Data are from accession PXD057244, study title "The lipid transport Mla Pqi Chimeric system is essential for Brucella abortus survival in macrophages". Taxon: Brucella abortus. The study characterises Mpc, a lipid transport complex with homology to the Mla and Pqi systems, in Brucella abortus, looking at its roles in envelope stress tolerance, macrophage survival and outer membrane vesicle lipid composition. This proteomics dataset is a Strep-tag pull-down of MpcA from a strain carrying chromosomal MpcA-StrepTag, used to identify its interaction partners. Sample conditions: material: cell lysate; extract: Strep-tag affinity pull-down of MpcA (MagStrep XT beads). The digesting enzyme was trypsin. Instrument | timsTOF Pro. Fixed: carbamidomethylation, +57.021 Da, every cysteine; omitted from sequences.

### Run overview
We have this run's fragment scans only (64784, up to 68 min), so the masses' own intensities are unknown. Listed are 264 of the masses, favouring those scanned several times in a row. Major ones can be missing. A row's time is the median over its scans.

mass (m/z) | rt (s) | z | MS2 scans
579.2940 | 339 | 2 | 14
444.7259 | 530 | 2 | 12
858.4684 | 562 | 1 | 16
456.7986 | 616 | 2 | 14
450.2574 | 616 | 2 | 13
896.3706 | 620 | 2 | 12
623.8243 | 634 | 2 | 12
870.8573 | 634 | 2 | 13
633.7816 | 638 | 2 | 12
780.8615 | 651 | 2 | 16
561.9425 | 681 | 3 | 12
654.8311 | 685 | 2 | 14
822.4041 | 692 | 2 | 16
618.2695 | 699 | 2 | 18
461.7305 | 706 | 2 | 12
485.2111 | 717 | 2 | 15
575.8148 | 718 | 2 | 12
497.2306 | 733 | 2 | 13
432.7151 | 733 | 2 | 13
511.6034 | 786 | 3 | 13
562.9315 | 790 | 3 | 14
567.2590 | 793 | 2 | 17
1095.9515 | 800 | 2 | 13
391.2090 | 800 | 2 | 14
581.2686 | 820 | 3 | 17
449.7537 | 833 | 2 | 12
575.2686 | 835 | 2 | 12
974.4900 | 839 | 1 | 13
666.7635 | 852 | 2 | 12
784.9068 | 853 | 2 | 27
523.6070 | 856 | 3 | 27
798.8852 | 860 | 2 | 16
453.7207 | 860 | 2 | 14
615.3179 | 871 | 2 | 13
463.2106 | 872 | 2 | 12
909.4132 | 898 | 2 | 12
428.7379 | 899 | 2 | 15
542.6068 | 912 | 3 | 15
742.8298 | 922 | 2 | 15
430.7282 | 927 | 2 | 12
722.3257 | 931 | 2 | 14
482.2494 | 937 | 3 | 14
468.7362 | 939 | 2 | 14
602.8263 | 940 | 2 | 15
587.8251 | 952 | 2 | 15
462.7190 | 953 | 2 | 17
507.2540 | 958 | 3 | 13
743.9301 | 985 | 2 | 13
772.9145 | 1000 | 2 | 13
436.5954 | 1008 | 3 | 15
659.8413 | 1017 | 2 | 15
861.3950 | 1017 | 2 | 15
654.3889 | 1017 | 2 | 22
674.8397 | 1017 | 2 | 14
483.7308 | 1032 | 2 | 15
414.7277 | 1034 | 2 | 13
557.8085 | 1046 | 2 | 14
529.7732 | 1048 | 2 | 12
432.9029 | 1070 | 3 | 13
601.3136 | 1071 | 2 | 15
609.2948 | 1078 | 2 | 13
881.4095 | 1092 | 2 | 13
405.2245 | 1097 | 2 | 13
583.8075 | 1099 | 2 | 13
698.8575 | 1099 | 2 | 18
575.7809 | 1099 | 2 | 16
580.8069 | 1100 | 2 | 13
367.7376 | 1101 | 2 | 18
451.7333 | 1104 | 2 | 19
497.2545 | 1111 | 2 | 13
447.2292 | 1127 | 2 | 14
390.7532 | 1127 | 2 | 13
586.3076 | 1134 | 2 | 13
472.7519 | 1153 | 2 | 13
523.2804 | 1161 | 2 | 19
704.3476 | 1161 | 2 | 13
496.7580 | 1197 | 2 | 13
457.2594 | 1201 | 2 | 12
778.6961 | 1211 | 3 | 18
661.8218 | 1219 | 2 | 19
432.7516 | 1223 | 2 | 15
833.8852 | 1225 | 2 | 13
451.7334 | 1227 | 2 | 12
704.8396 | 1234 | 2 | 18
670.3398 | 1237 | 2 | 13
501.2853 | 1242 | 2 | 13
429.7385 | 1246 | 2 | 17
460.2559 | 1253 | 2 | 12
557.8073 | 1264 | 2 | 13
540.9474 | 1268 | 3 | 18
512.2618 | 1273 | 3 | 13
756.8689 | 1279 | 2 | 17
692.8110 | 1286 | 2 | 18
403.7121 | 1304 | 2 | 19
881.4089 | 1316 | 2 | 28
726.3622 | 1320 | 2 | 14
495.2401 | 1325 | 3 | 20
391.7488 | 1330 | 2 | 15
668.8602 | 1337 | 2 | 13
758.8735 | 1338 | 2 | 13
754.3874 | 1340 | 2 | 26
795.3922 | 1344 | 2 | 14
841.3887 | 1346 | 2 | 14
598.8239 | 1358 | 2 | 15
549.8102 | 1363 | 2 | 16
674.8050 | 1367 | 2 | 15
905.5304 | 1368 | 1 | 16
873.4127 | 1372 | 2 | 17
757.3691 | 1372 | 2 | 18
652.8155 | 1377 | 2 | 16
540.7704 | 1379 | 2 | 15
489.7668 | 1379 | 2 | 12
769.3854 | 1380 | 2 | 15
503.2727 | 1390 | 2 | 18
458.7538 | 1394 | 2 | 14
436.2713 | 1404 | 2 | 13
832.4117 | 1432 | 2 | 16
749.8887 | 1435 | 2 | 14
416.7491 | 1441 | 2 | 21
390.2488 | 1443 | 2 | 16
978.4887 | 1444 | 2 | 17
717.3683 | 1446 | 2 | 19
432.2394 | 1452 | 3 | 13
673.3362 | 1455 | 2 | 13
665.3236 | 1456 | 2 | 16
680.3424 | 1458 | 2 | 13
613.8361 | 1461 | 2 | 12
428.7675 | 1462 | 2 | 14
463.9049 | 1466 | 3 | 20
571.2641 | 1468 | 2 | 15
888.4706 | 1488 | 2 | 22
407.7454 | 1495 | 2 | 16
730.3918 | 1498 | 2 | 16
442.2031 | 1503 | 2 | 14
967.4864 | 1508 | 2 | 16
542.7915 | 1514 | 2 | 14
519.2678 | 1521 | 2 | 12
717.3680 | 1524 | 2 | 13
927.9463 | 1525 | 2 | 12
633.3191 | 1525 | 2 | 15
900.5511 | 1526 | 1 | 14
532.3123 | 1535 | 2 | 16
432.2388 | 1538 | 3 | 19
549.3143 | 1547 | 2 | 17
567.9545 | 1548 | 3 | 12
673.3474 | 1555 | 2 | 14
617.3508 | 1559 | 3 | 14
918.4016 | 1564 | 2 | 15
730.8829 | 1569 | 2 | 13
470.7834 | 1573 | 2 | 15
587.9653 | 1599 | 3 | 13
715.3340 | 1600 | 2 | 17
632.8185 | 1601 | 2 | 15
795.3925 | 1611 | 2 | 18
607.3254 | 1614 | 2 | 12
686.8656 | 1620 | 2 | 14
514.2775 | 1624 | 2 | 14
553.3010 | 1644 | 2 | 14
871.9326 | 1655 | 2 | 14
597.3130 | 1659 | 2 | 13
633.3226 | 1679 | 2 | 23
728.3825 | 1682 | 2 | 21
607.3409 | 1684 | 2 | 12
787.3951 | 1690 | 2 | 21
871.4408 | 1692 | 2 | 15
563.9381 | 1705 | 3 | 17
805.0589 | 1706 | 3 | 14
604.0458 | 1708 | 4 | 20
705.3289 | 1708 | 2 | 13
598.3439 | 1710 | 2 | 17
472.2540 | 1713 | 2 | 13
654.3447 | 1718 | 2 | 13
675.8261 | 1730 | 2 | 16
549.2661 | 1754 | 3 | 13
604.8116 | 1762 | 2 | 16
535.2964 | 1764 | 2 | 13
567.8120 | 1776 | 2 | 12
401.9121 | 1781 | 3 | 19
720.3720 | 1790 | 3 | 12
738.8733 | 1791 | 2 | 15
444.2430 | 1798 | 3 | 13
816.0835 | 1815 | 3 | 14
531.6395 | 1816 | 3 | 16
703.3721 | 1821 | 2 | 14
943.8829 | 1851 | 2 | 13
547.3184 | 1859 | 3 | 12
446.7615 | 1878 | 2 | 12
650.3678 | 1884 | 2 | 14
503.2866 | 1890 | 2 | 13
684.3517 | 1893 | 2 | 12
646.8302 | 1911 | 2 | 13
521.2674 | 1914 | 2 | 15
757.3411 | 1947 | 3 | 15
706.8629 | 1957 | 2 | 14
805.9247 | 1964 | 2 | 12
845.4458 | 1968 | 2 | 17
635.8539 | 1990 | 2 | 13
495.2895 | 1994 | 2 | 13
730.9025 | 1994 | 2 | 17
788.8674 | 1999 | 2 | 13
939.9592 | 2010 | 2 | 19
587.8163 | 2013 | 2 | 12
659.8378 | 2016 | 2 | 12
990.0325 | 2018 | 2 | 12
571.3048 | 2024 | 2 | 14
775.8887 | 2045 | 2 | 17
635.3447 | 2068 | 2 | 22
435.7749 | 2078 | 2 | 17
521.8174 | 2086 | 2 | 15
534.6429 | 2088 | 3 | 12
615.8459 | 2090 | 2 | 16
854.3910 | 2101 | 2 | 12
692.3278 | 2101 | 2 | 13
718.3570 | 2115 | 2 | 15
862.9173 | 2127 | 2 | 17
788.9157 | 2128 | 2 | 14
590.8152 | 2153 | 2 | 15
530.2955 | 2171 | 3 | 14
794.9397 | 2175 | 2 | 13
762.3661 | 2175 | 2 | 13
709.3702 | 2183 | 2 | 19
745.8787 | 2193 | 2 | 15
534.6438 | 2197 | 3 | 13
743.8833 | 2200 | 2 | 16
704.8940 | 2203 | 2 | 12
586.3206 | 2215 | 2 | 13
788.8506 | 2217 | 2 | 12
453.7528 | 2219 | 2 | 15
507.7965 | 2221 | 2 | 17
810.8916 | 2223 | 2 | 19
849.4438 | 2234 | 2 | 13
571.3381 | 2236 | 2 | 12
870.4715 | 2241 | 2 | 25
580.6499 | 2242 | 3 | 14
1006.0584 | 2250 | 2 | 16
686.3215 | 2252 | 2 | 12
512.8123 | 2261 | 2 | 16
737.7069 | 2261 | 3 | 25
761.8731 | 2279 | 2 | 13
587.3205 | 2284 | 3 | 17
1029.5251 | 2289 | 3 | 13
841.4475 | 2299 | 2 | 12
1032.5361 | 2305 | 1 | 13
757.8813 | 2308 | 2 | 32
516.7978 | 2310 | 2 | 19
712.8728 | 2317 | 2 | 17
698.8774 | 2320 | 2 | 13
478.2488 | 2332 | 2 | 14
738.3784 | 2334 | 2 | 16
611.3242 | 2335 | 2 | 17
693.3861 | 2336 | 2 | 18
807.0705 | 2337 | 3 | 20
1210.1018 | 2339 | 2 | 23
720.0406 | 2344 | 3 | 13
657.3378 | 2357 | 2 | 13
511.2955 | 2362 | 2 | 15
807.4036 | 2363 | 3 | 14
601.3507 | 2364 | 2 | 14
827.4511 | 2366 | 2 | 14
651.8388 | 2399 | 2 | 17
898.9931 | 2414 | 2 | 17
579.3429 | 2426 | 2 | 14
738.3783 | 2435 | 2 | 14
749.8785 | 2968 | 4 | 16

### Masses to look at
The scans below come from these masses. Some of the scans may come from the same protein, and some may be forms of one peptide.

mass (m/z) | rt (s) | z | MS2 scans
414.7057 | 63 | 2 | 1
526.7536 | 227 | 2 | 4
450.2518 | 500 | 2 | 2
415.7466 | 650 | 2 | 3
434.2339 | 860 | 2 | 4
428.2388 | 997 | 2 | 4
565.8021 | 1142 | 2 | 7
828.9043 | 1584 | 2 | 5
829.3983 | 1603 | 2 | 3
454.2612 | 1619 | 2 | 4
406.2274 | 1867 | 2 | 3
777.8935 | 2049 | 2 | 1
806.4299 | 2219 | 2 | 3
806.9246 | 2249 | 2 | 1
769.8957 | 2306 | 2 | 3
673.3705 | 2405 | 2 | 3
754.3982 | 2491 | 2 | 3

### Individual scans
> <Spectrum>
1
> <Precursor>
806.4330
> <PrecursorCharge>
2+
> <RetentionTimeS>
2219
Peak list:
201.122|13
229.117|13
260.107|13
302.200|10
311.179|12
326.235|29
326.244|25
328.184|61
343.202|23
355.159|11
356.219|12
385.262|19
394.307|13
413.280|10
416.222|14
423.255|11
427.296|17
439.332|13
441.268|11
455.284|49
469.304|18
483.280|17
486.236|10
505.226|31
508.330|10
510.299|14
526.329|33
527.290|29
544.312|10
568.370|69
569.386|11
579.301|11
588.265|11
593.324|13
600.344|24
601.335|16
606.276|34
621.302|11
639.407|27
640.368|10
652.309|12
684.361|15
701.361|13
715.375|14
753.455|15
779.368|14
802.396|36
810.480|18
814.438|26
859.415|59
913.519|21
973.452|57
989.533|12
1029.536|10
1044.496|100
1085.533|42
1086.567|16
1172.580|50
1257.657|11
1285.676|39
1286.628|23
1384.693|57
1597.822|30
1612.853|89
Annotated peaks: 505.23 is y5; 606.28 is y6; 802.40 is y8; 859.42 is y9; 973.45 is y10; 1044.50 is y11; 579.30 is y12^2; 1286.63 is y13; 326.24 is b3; 455.28 is b4; 568.37 is b5; 639.41 is b6; 753.46 is b7; 810.48 is b8; 588.27 is y6-18
Candidate peptides: {"LIVELANGPVTGDADK": 0.99}

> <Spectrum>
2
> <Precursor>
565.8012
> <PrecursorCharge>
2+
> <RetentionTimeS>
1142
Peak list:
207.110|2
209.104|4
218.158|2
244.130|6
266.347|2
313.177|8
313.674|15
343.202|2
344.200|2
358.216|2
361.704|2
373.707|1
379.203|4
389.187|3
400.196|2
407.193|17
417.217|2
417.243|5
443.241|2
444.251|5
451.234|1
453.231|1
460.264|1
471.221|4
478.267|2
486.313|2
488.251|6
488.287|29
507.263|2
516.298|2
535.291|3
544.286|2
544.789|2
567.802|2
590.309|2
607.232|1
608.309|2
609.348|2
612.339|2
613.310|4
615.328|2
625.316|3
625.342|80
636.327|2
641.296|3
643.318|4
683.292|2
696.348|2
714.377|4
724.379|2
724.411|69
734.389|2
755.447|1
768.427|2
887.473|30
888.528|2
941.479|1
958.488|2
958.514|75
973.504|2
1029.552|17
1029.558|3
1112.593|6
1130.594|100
Annotated peaks: 417.24 is y3; 488.29 is y4; 625.34 is y5; 313.18 is y5^2; 724.41 is y6; 887.47 is y7; 958.51 is y8; 1029.55 is y9; 244.13 is b3; 407.19 is b4; 643.32 is b6; 608.31 is y5-17; 941.48 is y8-17; 389.19 is b4-18; 488.25 is b5-18; 625.32 is b6-18; 696.35 is b7-18; 615.33 is a6; 1130.59 is prec; 209.10 is HA internal; 400.20 is YVH internal
Candidate peptides: {"TAAYVHALER": 0.99}

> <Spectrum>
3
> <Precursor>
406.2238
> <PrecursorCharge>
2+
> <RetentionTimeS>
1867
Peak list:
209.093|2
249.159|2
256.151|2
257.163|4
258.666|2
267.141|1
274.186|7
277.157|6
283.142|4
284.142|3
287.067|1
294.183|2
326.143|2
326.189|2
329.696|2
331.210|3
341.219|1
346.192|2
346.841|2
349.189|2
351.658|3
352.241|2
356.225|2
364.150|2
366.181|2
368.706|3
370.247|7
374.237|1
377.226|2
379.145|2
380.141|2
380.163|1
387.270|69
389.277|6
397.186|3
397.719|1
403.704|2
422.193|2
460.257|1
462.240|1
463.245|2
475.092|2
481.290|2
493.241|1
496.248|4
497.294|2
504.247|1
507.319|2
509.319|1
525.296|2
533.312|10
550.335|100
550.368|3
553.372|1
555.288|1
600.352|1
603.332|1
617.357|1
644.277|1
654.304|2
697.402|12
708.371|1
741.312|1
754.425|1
Annotated peaks: 274.19 is y2; 387.27 is y3; 550.34 is y4; 697.40 is y5; 754.43 is y6; 257.16 is y2-17; 370.25 is y3-17; 533.31 is y4-17
Candidate peptides: {"GGFYLVR": 0.90}

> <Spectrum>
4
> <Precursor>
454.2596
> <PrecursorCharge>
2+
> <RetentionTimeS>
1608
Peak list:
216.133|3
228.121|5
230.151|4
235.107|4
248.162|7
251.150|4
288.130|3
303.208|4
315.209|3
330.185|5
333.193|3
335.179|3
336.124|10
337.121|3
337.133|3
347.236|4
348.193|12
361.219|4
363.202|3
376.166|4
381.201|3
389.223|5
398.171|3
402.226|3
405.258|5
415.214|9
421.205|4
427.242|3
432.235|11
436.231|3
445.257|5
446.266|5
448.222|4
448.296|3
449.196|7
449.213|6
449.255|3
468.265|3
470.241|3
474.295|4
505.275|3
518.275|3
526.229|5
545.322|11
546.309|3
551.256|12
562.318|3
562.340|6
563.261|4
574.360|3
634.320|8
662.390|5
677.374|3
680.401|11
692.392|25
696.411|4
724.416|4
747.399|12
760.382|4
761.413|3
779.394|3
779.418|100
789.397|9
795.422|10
Annotated peaks: 432.24 is y3; 545.32 is y4; 692.39 is y5; 779.42 is y6; 216.13 is b2; 363.20 is b3; 415.21 is y3-17; 761.41 is y6-18; 381.20 is y6-18^2; 445.26 is prec-18^2; 348.19 is SFI internal; 518.28 is FIAW internal
Candidate peptides: {"KSFIAWR": 0.95}

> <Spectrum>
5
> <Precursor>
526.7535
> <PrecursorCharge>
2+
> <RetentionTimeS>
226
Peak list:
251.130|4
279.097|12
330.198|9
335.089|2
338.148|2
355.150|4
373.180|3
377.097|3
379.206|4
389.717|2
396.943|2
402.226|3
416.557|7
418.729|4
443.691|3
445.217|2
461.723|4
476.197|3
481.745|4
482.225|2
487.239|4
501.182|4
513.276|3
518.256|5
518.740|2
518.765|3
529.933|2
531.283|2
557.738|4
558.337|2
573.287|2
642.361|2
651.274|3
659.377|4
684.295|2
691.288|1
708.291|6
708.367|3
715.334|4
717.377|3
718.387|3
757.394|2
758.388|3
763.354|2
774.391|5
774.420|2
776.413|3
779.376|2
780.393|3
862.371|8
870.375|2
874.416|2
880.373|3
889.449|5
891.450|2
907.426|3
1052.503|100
Annotated peaks: 558.34 is y5; 659.38 is y6; 330.20 is y6^2; 774.42 is y7; 889.45 is y8; 445.22 is y8^2; 279.10 is b2; 651.27 is b5; 708.29 is b6; 642.36 is y6-17; 757.39 is y7-17; 1052.50 is prec
Candidate peptides: {"YDDTRGPTK": 0.99}

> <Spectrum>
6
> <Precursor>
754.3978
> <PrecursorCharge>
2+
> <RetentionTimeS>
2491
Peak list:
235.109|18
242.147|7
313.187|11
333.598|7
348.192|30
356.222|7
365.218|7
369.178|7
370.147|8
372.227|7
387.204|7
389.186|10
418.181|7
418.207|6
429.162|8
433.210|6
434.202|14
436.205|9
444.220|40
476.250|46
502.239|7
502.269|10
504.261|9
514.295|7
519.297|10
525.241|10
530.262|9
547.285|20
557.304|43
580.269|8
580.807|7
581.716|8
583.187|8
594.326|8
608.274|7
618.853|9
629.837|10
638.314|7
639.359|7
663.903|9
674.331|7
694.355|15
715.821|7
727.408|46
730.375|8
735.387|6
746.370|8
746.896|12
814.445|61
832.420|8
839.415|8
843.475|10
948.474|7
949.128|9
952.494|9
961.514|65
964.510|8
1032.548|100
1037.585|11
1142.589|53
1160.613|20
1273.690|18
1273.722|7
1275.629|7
Annotated peaks: 387.20 is y3; 444.22 is y4; 557.30 is y5; 727.41 is y7; 814.45 is y8; 961.51 is y9; 1032.55 is y10; 1160.61 is y11; 580.81 is y11^2; 1273.69 is y12; 235.11 is b2; 348.19 is b3; 476.25 is b4; 547.29 is b5; 694.36 is b6; 1142.59 is y11-18; 530.26 is b5-17; 519.30 is a5; 313.19 is IQA internal; 434.20 is QAFS internal
Candidate peptides: {"AYIQAFSGIIGPDR": 0.99}

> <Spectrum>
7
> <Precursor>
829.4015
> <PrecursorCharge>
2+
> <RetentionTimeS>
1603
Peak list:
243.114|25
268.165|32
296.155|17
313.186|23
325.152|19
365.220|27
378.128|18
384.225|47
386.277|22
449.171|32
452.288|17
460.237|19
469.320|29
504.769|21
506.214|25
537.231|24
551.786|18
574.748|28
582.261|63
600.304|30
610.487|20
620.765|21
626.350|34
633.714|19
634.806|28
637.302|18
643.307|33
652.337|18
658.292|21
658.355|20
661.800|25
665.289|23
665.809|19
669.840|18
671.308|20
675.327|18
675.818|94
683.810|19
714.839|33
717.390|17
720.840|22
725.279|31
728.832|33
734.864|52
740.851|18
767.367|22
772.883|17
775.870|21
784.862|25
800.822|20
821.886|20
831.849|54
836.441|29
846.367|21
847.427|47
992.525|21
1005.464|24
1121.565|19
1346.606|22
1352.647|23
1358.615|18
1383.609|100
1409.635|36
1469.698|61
Annotated peaks: 537.23 is y5; 665.29 is y6; 637.30 is y12^2; 313.19 is b3; 384.23 is b4; 626.35 is b6; 992.53 is b10; 675.33 is b13^2; 551.79 is b11-18^2; 775.87 is b15-17^2
Candidate peptides: {"LAQAIEAHGTQNDFAA isolated at M+1": 0.25, "LAQAIEAHGTQ[Deamidated]NDFAA": 0.20}

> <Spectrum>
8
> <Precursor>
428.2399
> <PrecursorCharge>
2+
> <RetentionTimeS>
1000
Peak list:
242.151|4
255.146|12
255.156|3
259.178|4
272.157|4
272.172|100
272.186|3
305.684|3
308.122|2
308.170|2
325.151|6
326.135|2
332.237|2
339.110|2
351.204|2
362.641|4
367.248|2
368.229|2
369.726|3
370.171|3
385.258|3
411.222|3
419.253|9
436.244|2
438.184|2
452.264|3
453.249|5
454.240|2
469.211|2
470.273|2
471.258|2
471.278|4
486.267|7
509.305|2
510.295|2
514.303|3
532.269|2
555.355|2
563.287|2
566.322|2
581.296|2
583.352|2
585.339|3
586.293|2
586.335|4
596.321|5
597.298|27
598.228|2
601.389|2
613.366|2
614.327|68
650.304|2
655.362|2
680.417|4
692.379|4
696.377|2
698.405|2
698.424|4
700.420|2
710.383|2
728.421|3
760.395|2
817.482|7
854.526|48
Annotated peaks: 272.17 is y2; 486.27 is y4; 614.33 is y5; 242.15 is b3; 255.15 is y2-17; 370.17 is y3-17; 596.32 is y5-18; 597.30 is y5-17; 710.38 is y6-17
Candidate peptides: {"GAIQVDPR": 0.90}

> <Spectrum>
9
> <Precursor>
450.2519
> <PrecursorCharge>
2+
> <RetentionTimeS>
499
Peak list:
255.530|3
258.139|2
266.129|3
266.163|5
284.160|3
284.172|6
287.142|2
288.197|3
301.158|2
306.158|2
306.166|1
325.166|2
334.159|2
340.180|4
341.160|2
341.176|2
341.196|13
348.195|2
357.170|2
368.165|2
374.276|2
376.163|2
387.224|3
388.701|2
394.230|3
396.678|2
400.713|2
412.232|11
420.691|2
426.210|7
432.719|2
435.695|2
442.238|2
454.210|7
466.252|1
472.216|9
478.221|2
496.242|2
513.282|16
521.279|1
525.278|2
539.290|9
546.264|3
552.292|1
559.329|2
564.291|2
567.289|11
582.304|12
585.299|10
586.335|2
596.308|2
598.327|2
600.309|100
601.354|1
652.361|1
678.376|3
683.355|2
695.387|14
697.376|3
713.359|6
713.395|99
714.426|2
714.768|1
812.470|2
Annotated peaks: 284.17 is y2; 341.20 is y3; 412.23 is y4; 513.28 is y5; 600.31 is y6; 713.40 is y7; 812.47 is y8; 387.22 is b4; 266.16 is y2-18; 496.24 is y5-17; 582.30 is y6-18; 695.39 is y7-18; 348.20 is y7-18^2; 598.33 is b7-18
Candidate peptides: {"SVISTAGHK": 0.99}

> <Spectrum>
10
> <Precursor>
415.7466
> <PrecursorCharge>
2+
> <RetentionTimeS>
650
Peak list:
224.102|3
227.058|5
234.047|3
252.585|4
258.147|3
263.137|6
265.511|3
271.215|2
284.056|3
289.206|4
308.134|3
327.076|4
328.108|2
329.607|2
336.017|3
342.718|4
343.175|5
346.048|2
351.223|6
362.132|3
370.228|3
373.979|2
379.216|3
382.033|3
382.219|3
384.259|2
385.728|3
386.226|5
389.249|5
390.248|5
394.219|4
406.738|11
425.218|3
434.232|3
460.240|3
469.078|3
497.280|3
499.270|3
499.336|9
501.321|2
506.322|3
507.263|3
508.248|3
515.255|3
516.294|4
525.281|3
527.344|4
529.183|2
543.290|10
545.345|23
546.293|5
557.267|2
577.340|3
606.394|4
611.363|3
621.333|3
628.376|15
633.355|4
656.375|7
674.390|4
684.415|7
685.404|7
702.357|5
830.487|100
Annotated peaks: 389.25 is y3; 545.35 is y5; 351.22 is y6^2; 343.18 is b3; 543.29 is b5; 656.38 is b6; 684.42 is y6-17; 425.22 is b4-17; 525.28 is b5-18; 628.38 is a6; 406.74 is prec-18^2; 830.49 is prec; 258.15 is GVT internal
Candidate peptides: {"ERGVTLR": 0.95}

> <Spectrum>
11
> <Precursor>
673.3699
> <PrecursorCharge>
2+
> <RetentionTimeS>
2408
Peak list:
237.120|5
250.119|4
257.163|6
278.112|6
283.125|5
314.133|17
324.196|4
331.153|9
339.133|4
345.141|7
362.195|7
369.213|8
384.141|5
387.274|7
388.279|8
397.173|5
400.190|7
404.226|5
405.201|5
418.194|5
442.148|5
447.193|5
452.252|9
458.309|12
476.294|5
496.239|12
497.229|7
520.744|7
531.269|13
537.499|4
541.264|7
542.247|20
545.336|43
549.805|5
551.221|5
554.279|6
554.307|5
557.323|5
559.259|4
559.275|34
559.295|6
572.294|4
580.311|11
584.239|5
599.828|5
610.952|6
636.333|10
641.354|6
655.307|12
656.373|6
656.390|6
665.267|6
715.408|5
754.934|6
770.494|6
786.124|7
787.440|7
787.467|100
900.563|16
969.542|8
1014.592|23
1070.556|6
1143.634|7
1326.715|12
Annotated peaks: 387.27 is y3; 458.31 is y4; 545.34 is y5; 787.47 is y7; 900.56 is y8; 1014.59 is y9; 1143.63 is y10; 559.28 is b5; 257.16 is y2-17; 656.37 is y6-18; 314.13 is b3-18; 541.26 is b5-18; 542.25 is b5-17; 345.14 is TEN internal
Candidate peptides: {"TTENLLESALVR": 0.99}

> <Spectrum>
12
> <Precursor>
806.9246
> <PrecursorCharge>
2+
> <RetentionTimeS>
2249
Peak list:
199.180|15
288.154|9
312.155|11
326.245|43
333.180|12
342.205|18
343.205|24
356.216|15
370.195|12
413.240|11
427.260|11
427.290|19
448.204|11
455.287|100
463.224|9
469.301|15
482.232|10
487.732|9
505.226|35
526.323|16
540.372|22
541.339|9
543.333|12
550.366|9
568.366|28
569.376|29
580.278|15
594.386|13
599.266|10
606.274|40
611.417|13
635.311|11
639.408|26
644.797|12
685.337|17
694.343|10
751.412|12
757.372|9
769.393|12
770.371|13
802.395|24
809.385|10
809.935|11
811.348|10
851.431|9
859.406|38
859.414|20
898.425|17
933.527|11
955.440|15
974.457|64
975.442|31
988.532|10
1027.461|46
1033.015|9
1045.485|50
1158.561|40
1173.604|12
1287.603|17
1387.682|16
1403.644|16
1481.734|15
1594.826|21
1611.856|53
Against scan 1, this peptide measures about 0.98 Da heavier. Shared peaks include scan 1's b3, b4, b5, b6, y5, y6, y8 and y9. Shifted by that mass: that scan's y10 to 974.46, y11 to 1045.49, y13 to 1287.60.
Annotated peaks: 333.18 is y3; 448.20 is y4; 505.23 is y5; 606.27 is y6; 802.40 is y8; 859.41 is y9; 974.46 is y10; 487.73 is y10^2; 1045.49 is y11; 1158.56 is y12; 1287.60 is y13; 326.25 is b3; 455.29 is b4; 568.37 is b5; 639.41 is b6; 1027.46 is y11-18; 635.31 is y13-18^2; 685.34 is y14-17^2; 1481.73 is y15-18; 550.37 is b5-18; 199.18 is a2; 427.29 is a4; 611.42 is a6; 342.21 is IVE internal; 413.24 is VELA internal
Candidate peptides: {"LIVELAN[Deamidated]GPVTGDADK": 0.99}

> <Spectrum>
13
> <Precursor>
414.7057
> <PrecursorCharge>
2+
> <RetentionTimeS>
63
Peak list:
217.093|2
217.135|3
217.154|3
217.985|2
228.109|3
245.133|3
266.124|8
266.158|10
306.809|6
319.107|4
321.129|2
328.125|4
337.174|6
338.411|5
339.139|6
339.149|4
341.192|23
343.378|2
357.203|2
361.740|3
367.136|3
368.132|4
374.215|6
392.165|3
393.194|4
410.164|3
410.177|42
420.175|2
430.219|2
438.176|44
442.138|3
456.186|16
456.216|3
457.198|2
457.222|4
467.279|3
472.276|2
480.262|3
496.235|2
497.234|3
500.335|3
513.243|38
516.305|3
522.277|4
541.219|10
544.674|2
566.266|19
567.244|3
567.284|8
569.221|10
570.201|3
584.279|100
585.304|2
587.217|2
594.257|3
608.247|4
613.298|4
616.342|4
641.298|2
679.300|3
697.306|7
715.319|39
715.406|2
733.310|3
Annotated peaks: 341.19 is y3; 456.22 is y4; 513.24 is y5; 584.28 is y6; 715.32 is y7; 245.13 is b2; 566.27 is y6-18; 567.24 is y6-17; 697.31 is y7-18; 217.14 is a2; 367.14 is GDGH internal
Candidate peptides: {"LMAGDGHK": 0.99}

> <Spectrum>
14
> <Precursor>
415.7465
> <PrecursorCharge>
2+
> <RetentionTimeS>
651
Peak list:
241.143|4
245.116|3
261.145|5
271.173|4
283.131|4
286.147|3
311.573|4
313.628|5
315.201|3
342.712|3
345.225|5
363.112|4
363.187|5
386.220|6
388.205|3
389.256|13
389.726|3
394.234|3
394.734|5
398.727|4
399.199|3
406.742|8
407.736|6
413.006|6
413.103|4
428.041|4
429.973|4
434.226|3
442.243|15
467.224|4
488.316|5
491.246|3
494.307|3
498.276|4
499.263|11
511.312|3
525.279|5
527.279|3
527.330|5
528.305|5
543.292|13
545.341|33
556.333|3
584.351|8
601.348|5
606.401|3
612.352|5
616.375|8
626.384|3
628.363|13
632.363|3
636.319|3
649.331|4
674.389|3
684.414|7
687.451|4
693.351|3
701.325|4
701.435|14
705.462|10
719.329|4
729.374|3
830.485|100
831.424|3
The same precursor as scan 10 and at about the same time. Shared peaks include that scan's b5, y3 and y5.
Annotated peaks: 389.26 is y3; 488.32 is y4; 545.34 is y5; 701.44 is y6; 286.15 is b2; 442.24 is b4; 543.29 is b5; 271.17 is y2-17; 527.33 is y5-18; 528.31 is y5-17; 684.41 is y6-17; 342.71 is y6-17^2; 525.28 is b5-18; 406.74 is prec-18^2; 830.49 is prec
Candidate peptides: {"ERGVTLR": 0.99}

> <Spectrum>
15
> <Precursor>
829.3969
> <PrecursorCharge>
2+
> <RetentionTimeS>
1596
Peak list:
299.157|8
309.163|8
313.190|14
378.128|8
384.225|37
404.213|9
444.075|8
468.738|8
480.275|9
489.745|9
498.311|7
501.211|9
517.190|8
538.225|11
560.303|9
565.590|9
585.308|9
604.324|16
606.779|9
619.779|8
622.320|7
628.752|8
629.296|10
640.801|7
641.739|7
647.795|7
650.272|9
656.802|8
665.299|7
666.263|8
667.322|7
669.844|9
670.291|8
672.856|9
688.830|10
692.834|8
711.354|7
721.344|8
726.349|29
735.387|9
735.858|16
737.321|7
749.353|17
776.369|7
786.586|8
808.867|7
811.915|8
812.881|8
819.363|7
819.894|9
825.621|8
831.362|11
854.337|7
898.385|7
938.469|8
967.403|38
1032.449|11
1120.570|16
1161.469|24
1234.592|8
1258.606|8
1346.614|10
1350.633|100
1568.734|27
Annotated peaks: 666.26 is y6; 1032.45 is y10; 1161.47 is y11; 737.32 is y14^2; 313.19 is b3; 384.23 is b4; 1120.57 is b11; 1350.63 is b13; 749.35 is b14^2; 1568.73 is b15; 480.28 is b5-17; 776.37 is b15-17^2; 378.13 is N[Deamidated]DF internal
Candidate peptides: {"LAQAIEAHGTQN[Deamidated]DFAA": 0.95}

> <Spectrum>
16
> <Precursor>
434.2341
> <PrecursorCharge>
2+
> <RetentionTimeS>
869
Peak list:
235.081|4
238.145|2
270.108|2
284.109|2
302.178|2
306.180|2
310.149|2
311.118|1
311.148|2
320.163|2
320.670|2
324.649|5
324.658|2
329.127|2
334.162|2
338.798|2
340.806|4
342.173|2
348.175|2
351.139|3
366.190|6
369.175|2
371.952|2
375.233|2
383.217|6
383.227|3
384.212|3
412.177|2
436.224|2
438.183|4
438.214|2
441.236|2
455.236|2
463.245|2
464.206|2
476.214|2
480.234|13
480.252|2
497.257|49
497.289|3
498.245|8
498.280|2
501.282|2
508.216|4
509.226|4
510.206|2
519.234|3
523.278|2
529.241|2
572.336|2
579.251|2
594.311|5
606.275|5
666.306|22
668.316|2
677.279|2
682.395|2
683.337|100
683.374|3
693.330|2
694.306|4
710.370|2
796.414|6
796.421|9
Annotated peaks: 383.22 is y3; 497.26 is y4; 683.34 is y5; 342.17 is y5^2; 796.42 is y6; 366.19 is y3-17; 480.23 is y4-17; 666.31 is y5-17; 509.23 is WNHA internal
Candidate peptides: {"AIWNHAR": 0.98}

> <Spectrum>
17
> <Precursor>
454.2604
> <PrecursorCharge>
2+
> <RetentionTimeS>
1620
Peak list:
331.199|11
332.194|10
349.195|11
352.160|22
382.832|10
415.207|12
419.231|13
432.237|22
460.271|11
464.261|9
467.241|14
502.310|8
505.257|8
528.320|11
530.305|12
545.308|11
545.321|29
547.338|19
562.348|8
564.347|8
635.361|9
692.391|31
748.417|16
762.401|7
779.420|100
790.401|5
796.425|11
The same precursor as scan 4 and at about the same time. Shared peaks include that scan's y3, y4, y5 and y6.
Annotated peaks: 432.24 is y3; 545.32 is y4; 692.39 is y5; 779.42 is y6; 415.21 is y3-17; 762.40 is y6-17; 530.31 is b5-17; 419.23 is SFIA internal
Candidate peptides: {"KSFIAWR": 0.99}

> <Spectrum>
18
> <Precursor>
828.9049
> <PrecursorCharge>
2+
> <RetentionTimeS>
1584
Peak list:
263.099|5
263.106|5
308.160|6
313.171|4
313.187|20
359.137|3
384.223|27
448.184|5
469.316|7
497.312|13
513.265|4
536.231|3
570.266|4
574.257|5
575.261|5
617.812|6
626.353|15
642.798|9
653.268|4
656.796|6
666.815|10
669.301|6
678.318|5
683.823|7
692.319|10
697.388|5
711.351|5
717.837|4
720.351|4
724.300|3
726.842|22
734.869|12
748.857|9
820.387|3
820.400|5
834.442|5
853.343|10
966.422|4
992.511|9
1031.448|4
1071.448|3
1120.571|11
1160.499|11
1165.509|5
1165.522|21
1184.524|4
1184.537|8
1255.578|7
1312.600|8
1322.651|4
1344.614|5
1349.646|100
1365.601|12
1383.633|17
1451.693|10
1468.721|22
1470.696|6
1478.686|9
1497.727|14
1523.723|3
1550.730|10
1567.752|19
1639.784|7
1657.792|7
Against scan 15, the neutral mass is about 0.98 Da lighter. Shared peaks include that scan's b3, b4 and b11. Shifted by that mass, divided by the ion's charge: that scan's b13 to 1349.65, b14^2 to 748.86, b15 to 1567.75, y10 to 1031.45, y11 to 1160.50.
Annotated peaks: 308.16 is y3; 1031.45 is y10; 1160.50 is y11; 1344.61 is y13; 313.19 is b3; 384.22 is b4; 497.31 is b5; 626.35 is b6; 697.39 is b7; 834.44 is b8; 992.51 is b10; 1120.57 is b11; 617.81 is b12^2; 1349.65 is b13; 748.86 is b14^2; 1567.75 is b15; 1255.58 is y12-18; 666.82 is b13-17^2; 1478.69 is b14-18; 1550.73 is b15-17; 469.32 is a5; 820.39 is prec-17^2; 448.18 is NDFA internal
Candidate peptides: {"LAQAIEAHGTQNDFAA": 0.99}

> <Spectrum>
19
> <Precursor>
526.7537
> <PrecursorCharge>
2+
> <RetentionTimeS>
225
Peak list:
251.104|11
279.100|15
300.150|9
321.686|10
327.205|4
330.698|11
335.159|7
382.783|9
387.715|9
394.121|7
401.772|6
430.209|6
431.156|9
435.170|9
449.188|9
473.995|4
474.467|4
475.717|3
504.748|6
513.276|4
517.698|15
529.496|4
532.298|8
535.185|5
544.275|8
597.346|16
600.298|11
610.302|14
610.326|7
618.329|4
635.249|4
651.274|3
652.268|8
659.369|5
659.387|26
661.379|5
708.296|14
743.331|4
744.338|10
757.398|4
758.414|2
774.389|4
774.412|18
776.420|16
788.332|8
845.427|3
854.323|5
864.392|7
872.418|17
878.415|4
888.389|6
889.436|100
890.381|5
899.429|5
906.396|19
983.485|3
The same precursor as scan 5 and at about the same time. Shared peaks include that scan's b2, b5, b6, y6, y7 and y8.
Annotated peaks: 659.39 is y6; 774.41 is y7; 387.72 is y7^2; 889.44 is y8; 279.10 is b2; 394.12 is b3; 651.27 is b5; 708.30 is b6; 906.40 is b8; 327.21 is y3-18; 321.69 is y6-17^2; 757.40 is y7-17; 872.42 is y8-17; 788.33 is b7-17; 888.39 is b8-18; 251.10 is a2
Candidate peptides: {"YDDTRGPTK": 0.99}

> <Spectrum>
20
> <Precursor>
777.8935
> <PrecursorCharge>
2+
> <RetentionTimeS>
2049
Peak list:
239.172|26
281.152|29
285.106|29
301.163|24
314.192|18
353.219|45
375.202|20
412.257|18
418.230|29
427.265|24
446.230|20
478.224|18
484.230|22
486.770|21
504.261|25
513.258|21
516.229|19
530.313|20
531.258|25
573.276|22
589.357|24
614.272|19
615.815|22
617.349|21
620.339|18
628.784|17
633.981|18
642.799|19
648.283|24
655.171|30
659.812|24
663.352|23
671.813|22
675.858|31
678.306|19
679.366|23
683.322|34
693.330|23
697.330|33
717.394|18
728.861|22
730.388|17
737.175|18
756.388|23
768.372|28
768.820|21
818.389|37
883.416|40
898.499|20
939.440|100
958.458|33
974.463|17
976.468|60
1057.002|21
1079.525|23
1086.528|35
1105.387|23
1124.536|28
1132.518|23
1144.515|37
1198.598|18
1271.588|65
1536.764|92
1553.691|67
Annotated peaks: 697.33 is y6; 768.37 is y7; 939.44 is y9; 1271.59 is y12; 412.26 is b4; 1079.53 is y11-64
Candidate peptides: {"VAIQGFGNAGQFM[Oxidation]AK": 0.90}

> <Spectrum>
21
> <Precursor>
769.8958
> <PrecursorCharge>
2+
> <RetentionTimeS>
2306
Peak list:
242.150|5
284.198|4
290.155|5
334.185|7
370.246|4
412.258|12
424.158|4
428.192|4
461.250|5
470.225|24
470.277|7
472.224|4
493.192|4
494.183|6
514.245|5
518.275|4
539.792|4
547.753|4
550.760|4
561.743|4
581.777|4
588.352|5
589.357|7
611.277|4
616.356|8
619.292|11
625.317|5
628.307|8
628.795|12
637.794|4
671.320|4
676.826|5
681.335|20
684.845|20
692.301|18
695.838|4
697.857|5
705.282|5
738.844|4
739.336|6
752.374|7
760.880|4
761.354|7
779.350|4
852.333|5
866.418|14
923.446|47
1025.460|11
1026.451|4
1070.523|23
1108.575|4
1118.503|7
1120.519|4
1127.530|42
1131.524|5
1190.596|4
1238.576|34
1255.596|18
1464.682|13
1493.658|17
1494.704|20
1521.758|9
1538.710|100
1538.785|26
Against scan 20, this peptide measures about 16.00 Da lighter. Recurring here: scan 20's b4. Shifted by that mass: that scan's y6 to 681.34, y7 to 752.37, y9 to 923.45, y12 to 1255.60.
Annotated peaks: 681.34 is y6; 752.37 is y7; 866.42 is y8; 923.45 is y9; 1070.52 is y10; 1127.53 is y11; 1255.60 is y12; 628.31 is y12^2; 684.85 is y13^2; 284.20 is b3; 412.26 is b4; 616.36 is b6; 1190.60 is b12; 1238.58 is y12-17; 588.35 is a6; 760.88 is prec-18^2; 1538.79 is prec
Candidate peptides: {"VAIQGFGNAGQFMAK": 0.99}

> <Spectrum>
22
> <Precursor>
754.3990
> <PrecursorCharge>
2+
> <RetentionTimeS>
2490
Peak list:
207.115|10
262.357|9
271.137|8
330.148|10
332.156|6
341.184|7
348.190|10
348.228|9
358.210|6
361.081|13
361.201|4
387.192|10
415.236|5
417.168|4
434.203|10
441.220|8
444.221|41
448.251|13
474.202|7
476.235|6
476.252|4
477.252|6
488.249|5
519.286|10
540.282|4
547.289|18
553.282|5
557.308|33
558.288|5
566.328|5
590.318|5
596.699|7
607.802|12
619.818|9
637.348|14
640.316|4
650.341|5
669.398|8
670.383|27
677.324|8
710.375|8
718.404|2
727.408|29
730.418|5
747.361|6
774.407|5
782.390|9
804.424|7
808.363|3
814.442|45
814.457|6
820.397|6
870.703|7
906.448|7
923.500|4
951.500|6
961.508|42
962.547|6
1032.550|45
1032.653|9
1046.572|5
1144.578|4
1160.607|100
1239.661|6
Same precursor as scan 6 and at about the same time. Shared peaks include that scan's b5, y4, y5, y7, y8, y9, y10 and y11.
Annotated peaks: 387.19 is y3; 444.22 is y4; 557.31 is y5; 670.38 is y6; 727.41 is y7; 814.44 is y8; 961.51 is y9; 1032.55 is y10; 1160.61 is y11; 637.35 is y12^2; 348.19 is b3; 476.25 is b4; 547.29 is b5; 951.50 is b9; 540.28 is y5-17; 710.38 is y7-17; 677.32 is b6-17; 820.40 is b8-18; 1046.57 is b10-18; 207.12 is a2; 923.50 is a9; 434.20 is QAFS internal
Candidate peptides: {"AYIQAFSGIIGPDR": 0.99}

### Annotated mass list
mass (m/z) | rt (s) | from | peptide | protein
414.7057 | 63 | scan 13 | LMAGDGHK | Glutamate dehydrogenase (Q57FF3)
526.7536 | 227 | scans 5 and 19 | YDDTRGPTK | Glutamate dehydrogenase (Q57FF3)
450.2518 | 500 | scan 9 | SVISTAGHK | Glutamate dehydrogenase (Q57FF3)
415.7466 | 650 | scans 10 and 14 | ERGVTLR | Glutamate dehydrogenase (Q57FF3)
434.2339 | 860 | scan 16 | AIWNHAR | Glutamate dehydrogenase (Q57FF3)
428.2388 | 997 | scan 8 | GAIQVDPR | Glutamate dehydrogenase (Q57FF3)
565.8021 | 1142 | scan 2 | TAAYVHALER | Glutamate dehydrogenase (Q57FF3)
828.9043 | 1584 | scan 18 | LAQAIEAHGTQNDFAA | Glutamate dehydrogenase (Q57FF3)
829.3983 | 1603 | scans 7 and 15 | LAQAIEAHGTQN[Deamidated]DFAA | Glutamate dehydrogenase (Q57FF3)
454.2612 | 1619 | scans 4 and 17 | KSFIAWR | Glutamate dehydrogenase (Q57FF3)
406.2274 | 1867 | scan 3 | GGFYLVR | Glutamate dehydrogenase (Q57FF3)
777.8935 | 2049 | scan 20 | VAIQGFGNAGQFM[Oxidation]AK | Glutamate dehydrogenase (Q57FF3)
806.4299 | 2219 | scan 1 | LIVELANGPVTGDADK | Glutamate dehydrogenase (Q57FF3)
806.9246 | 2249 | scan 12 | LIVELAN[Deamidated]GPVTGDADK | Glutamate dehydrogenase (Q57FF3)
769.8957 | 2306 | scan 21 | VAIQGFGNAGQFMAK | Glutamate dehydrogenase (Q57FF3)
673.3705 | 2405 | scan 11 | TTENLLESALVR | Glutamate dehydrogenase (Q57FF3)
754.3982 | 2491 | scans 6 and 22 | AYIQAFSGIIGPDR | Glutamate dehydrogenase (Q57FF3)

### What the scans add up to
- Scans 1, 2, 3, 4, 5, 6, 8, 9, 10, 11, 12, 13, 14, 15, 16, 17, 18, 19, 20, 21 and 22: 14 peptides of Glutamate dehydrogenase (BruAb1_0222, Q57FF3). These scans cover residues 2-13, 52-58, 61-69, 106-113, 126-139, 192-198, 212-234, 265-273, 312-327 and 382-421 of its 421 residues. Scan 7 may belong here too.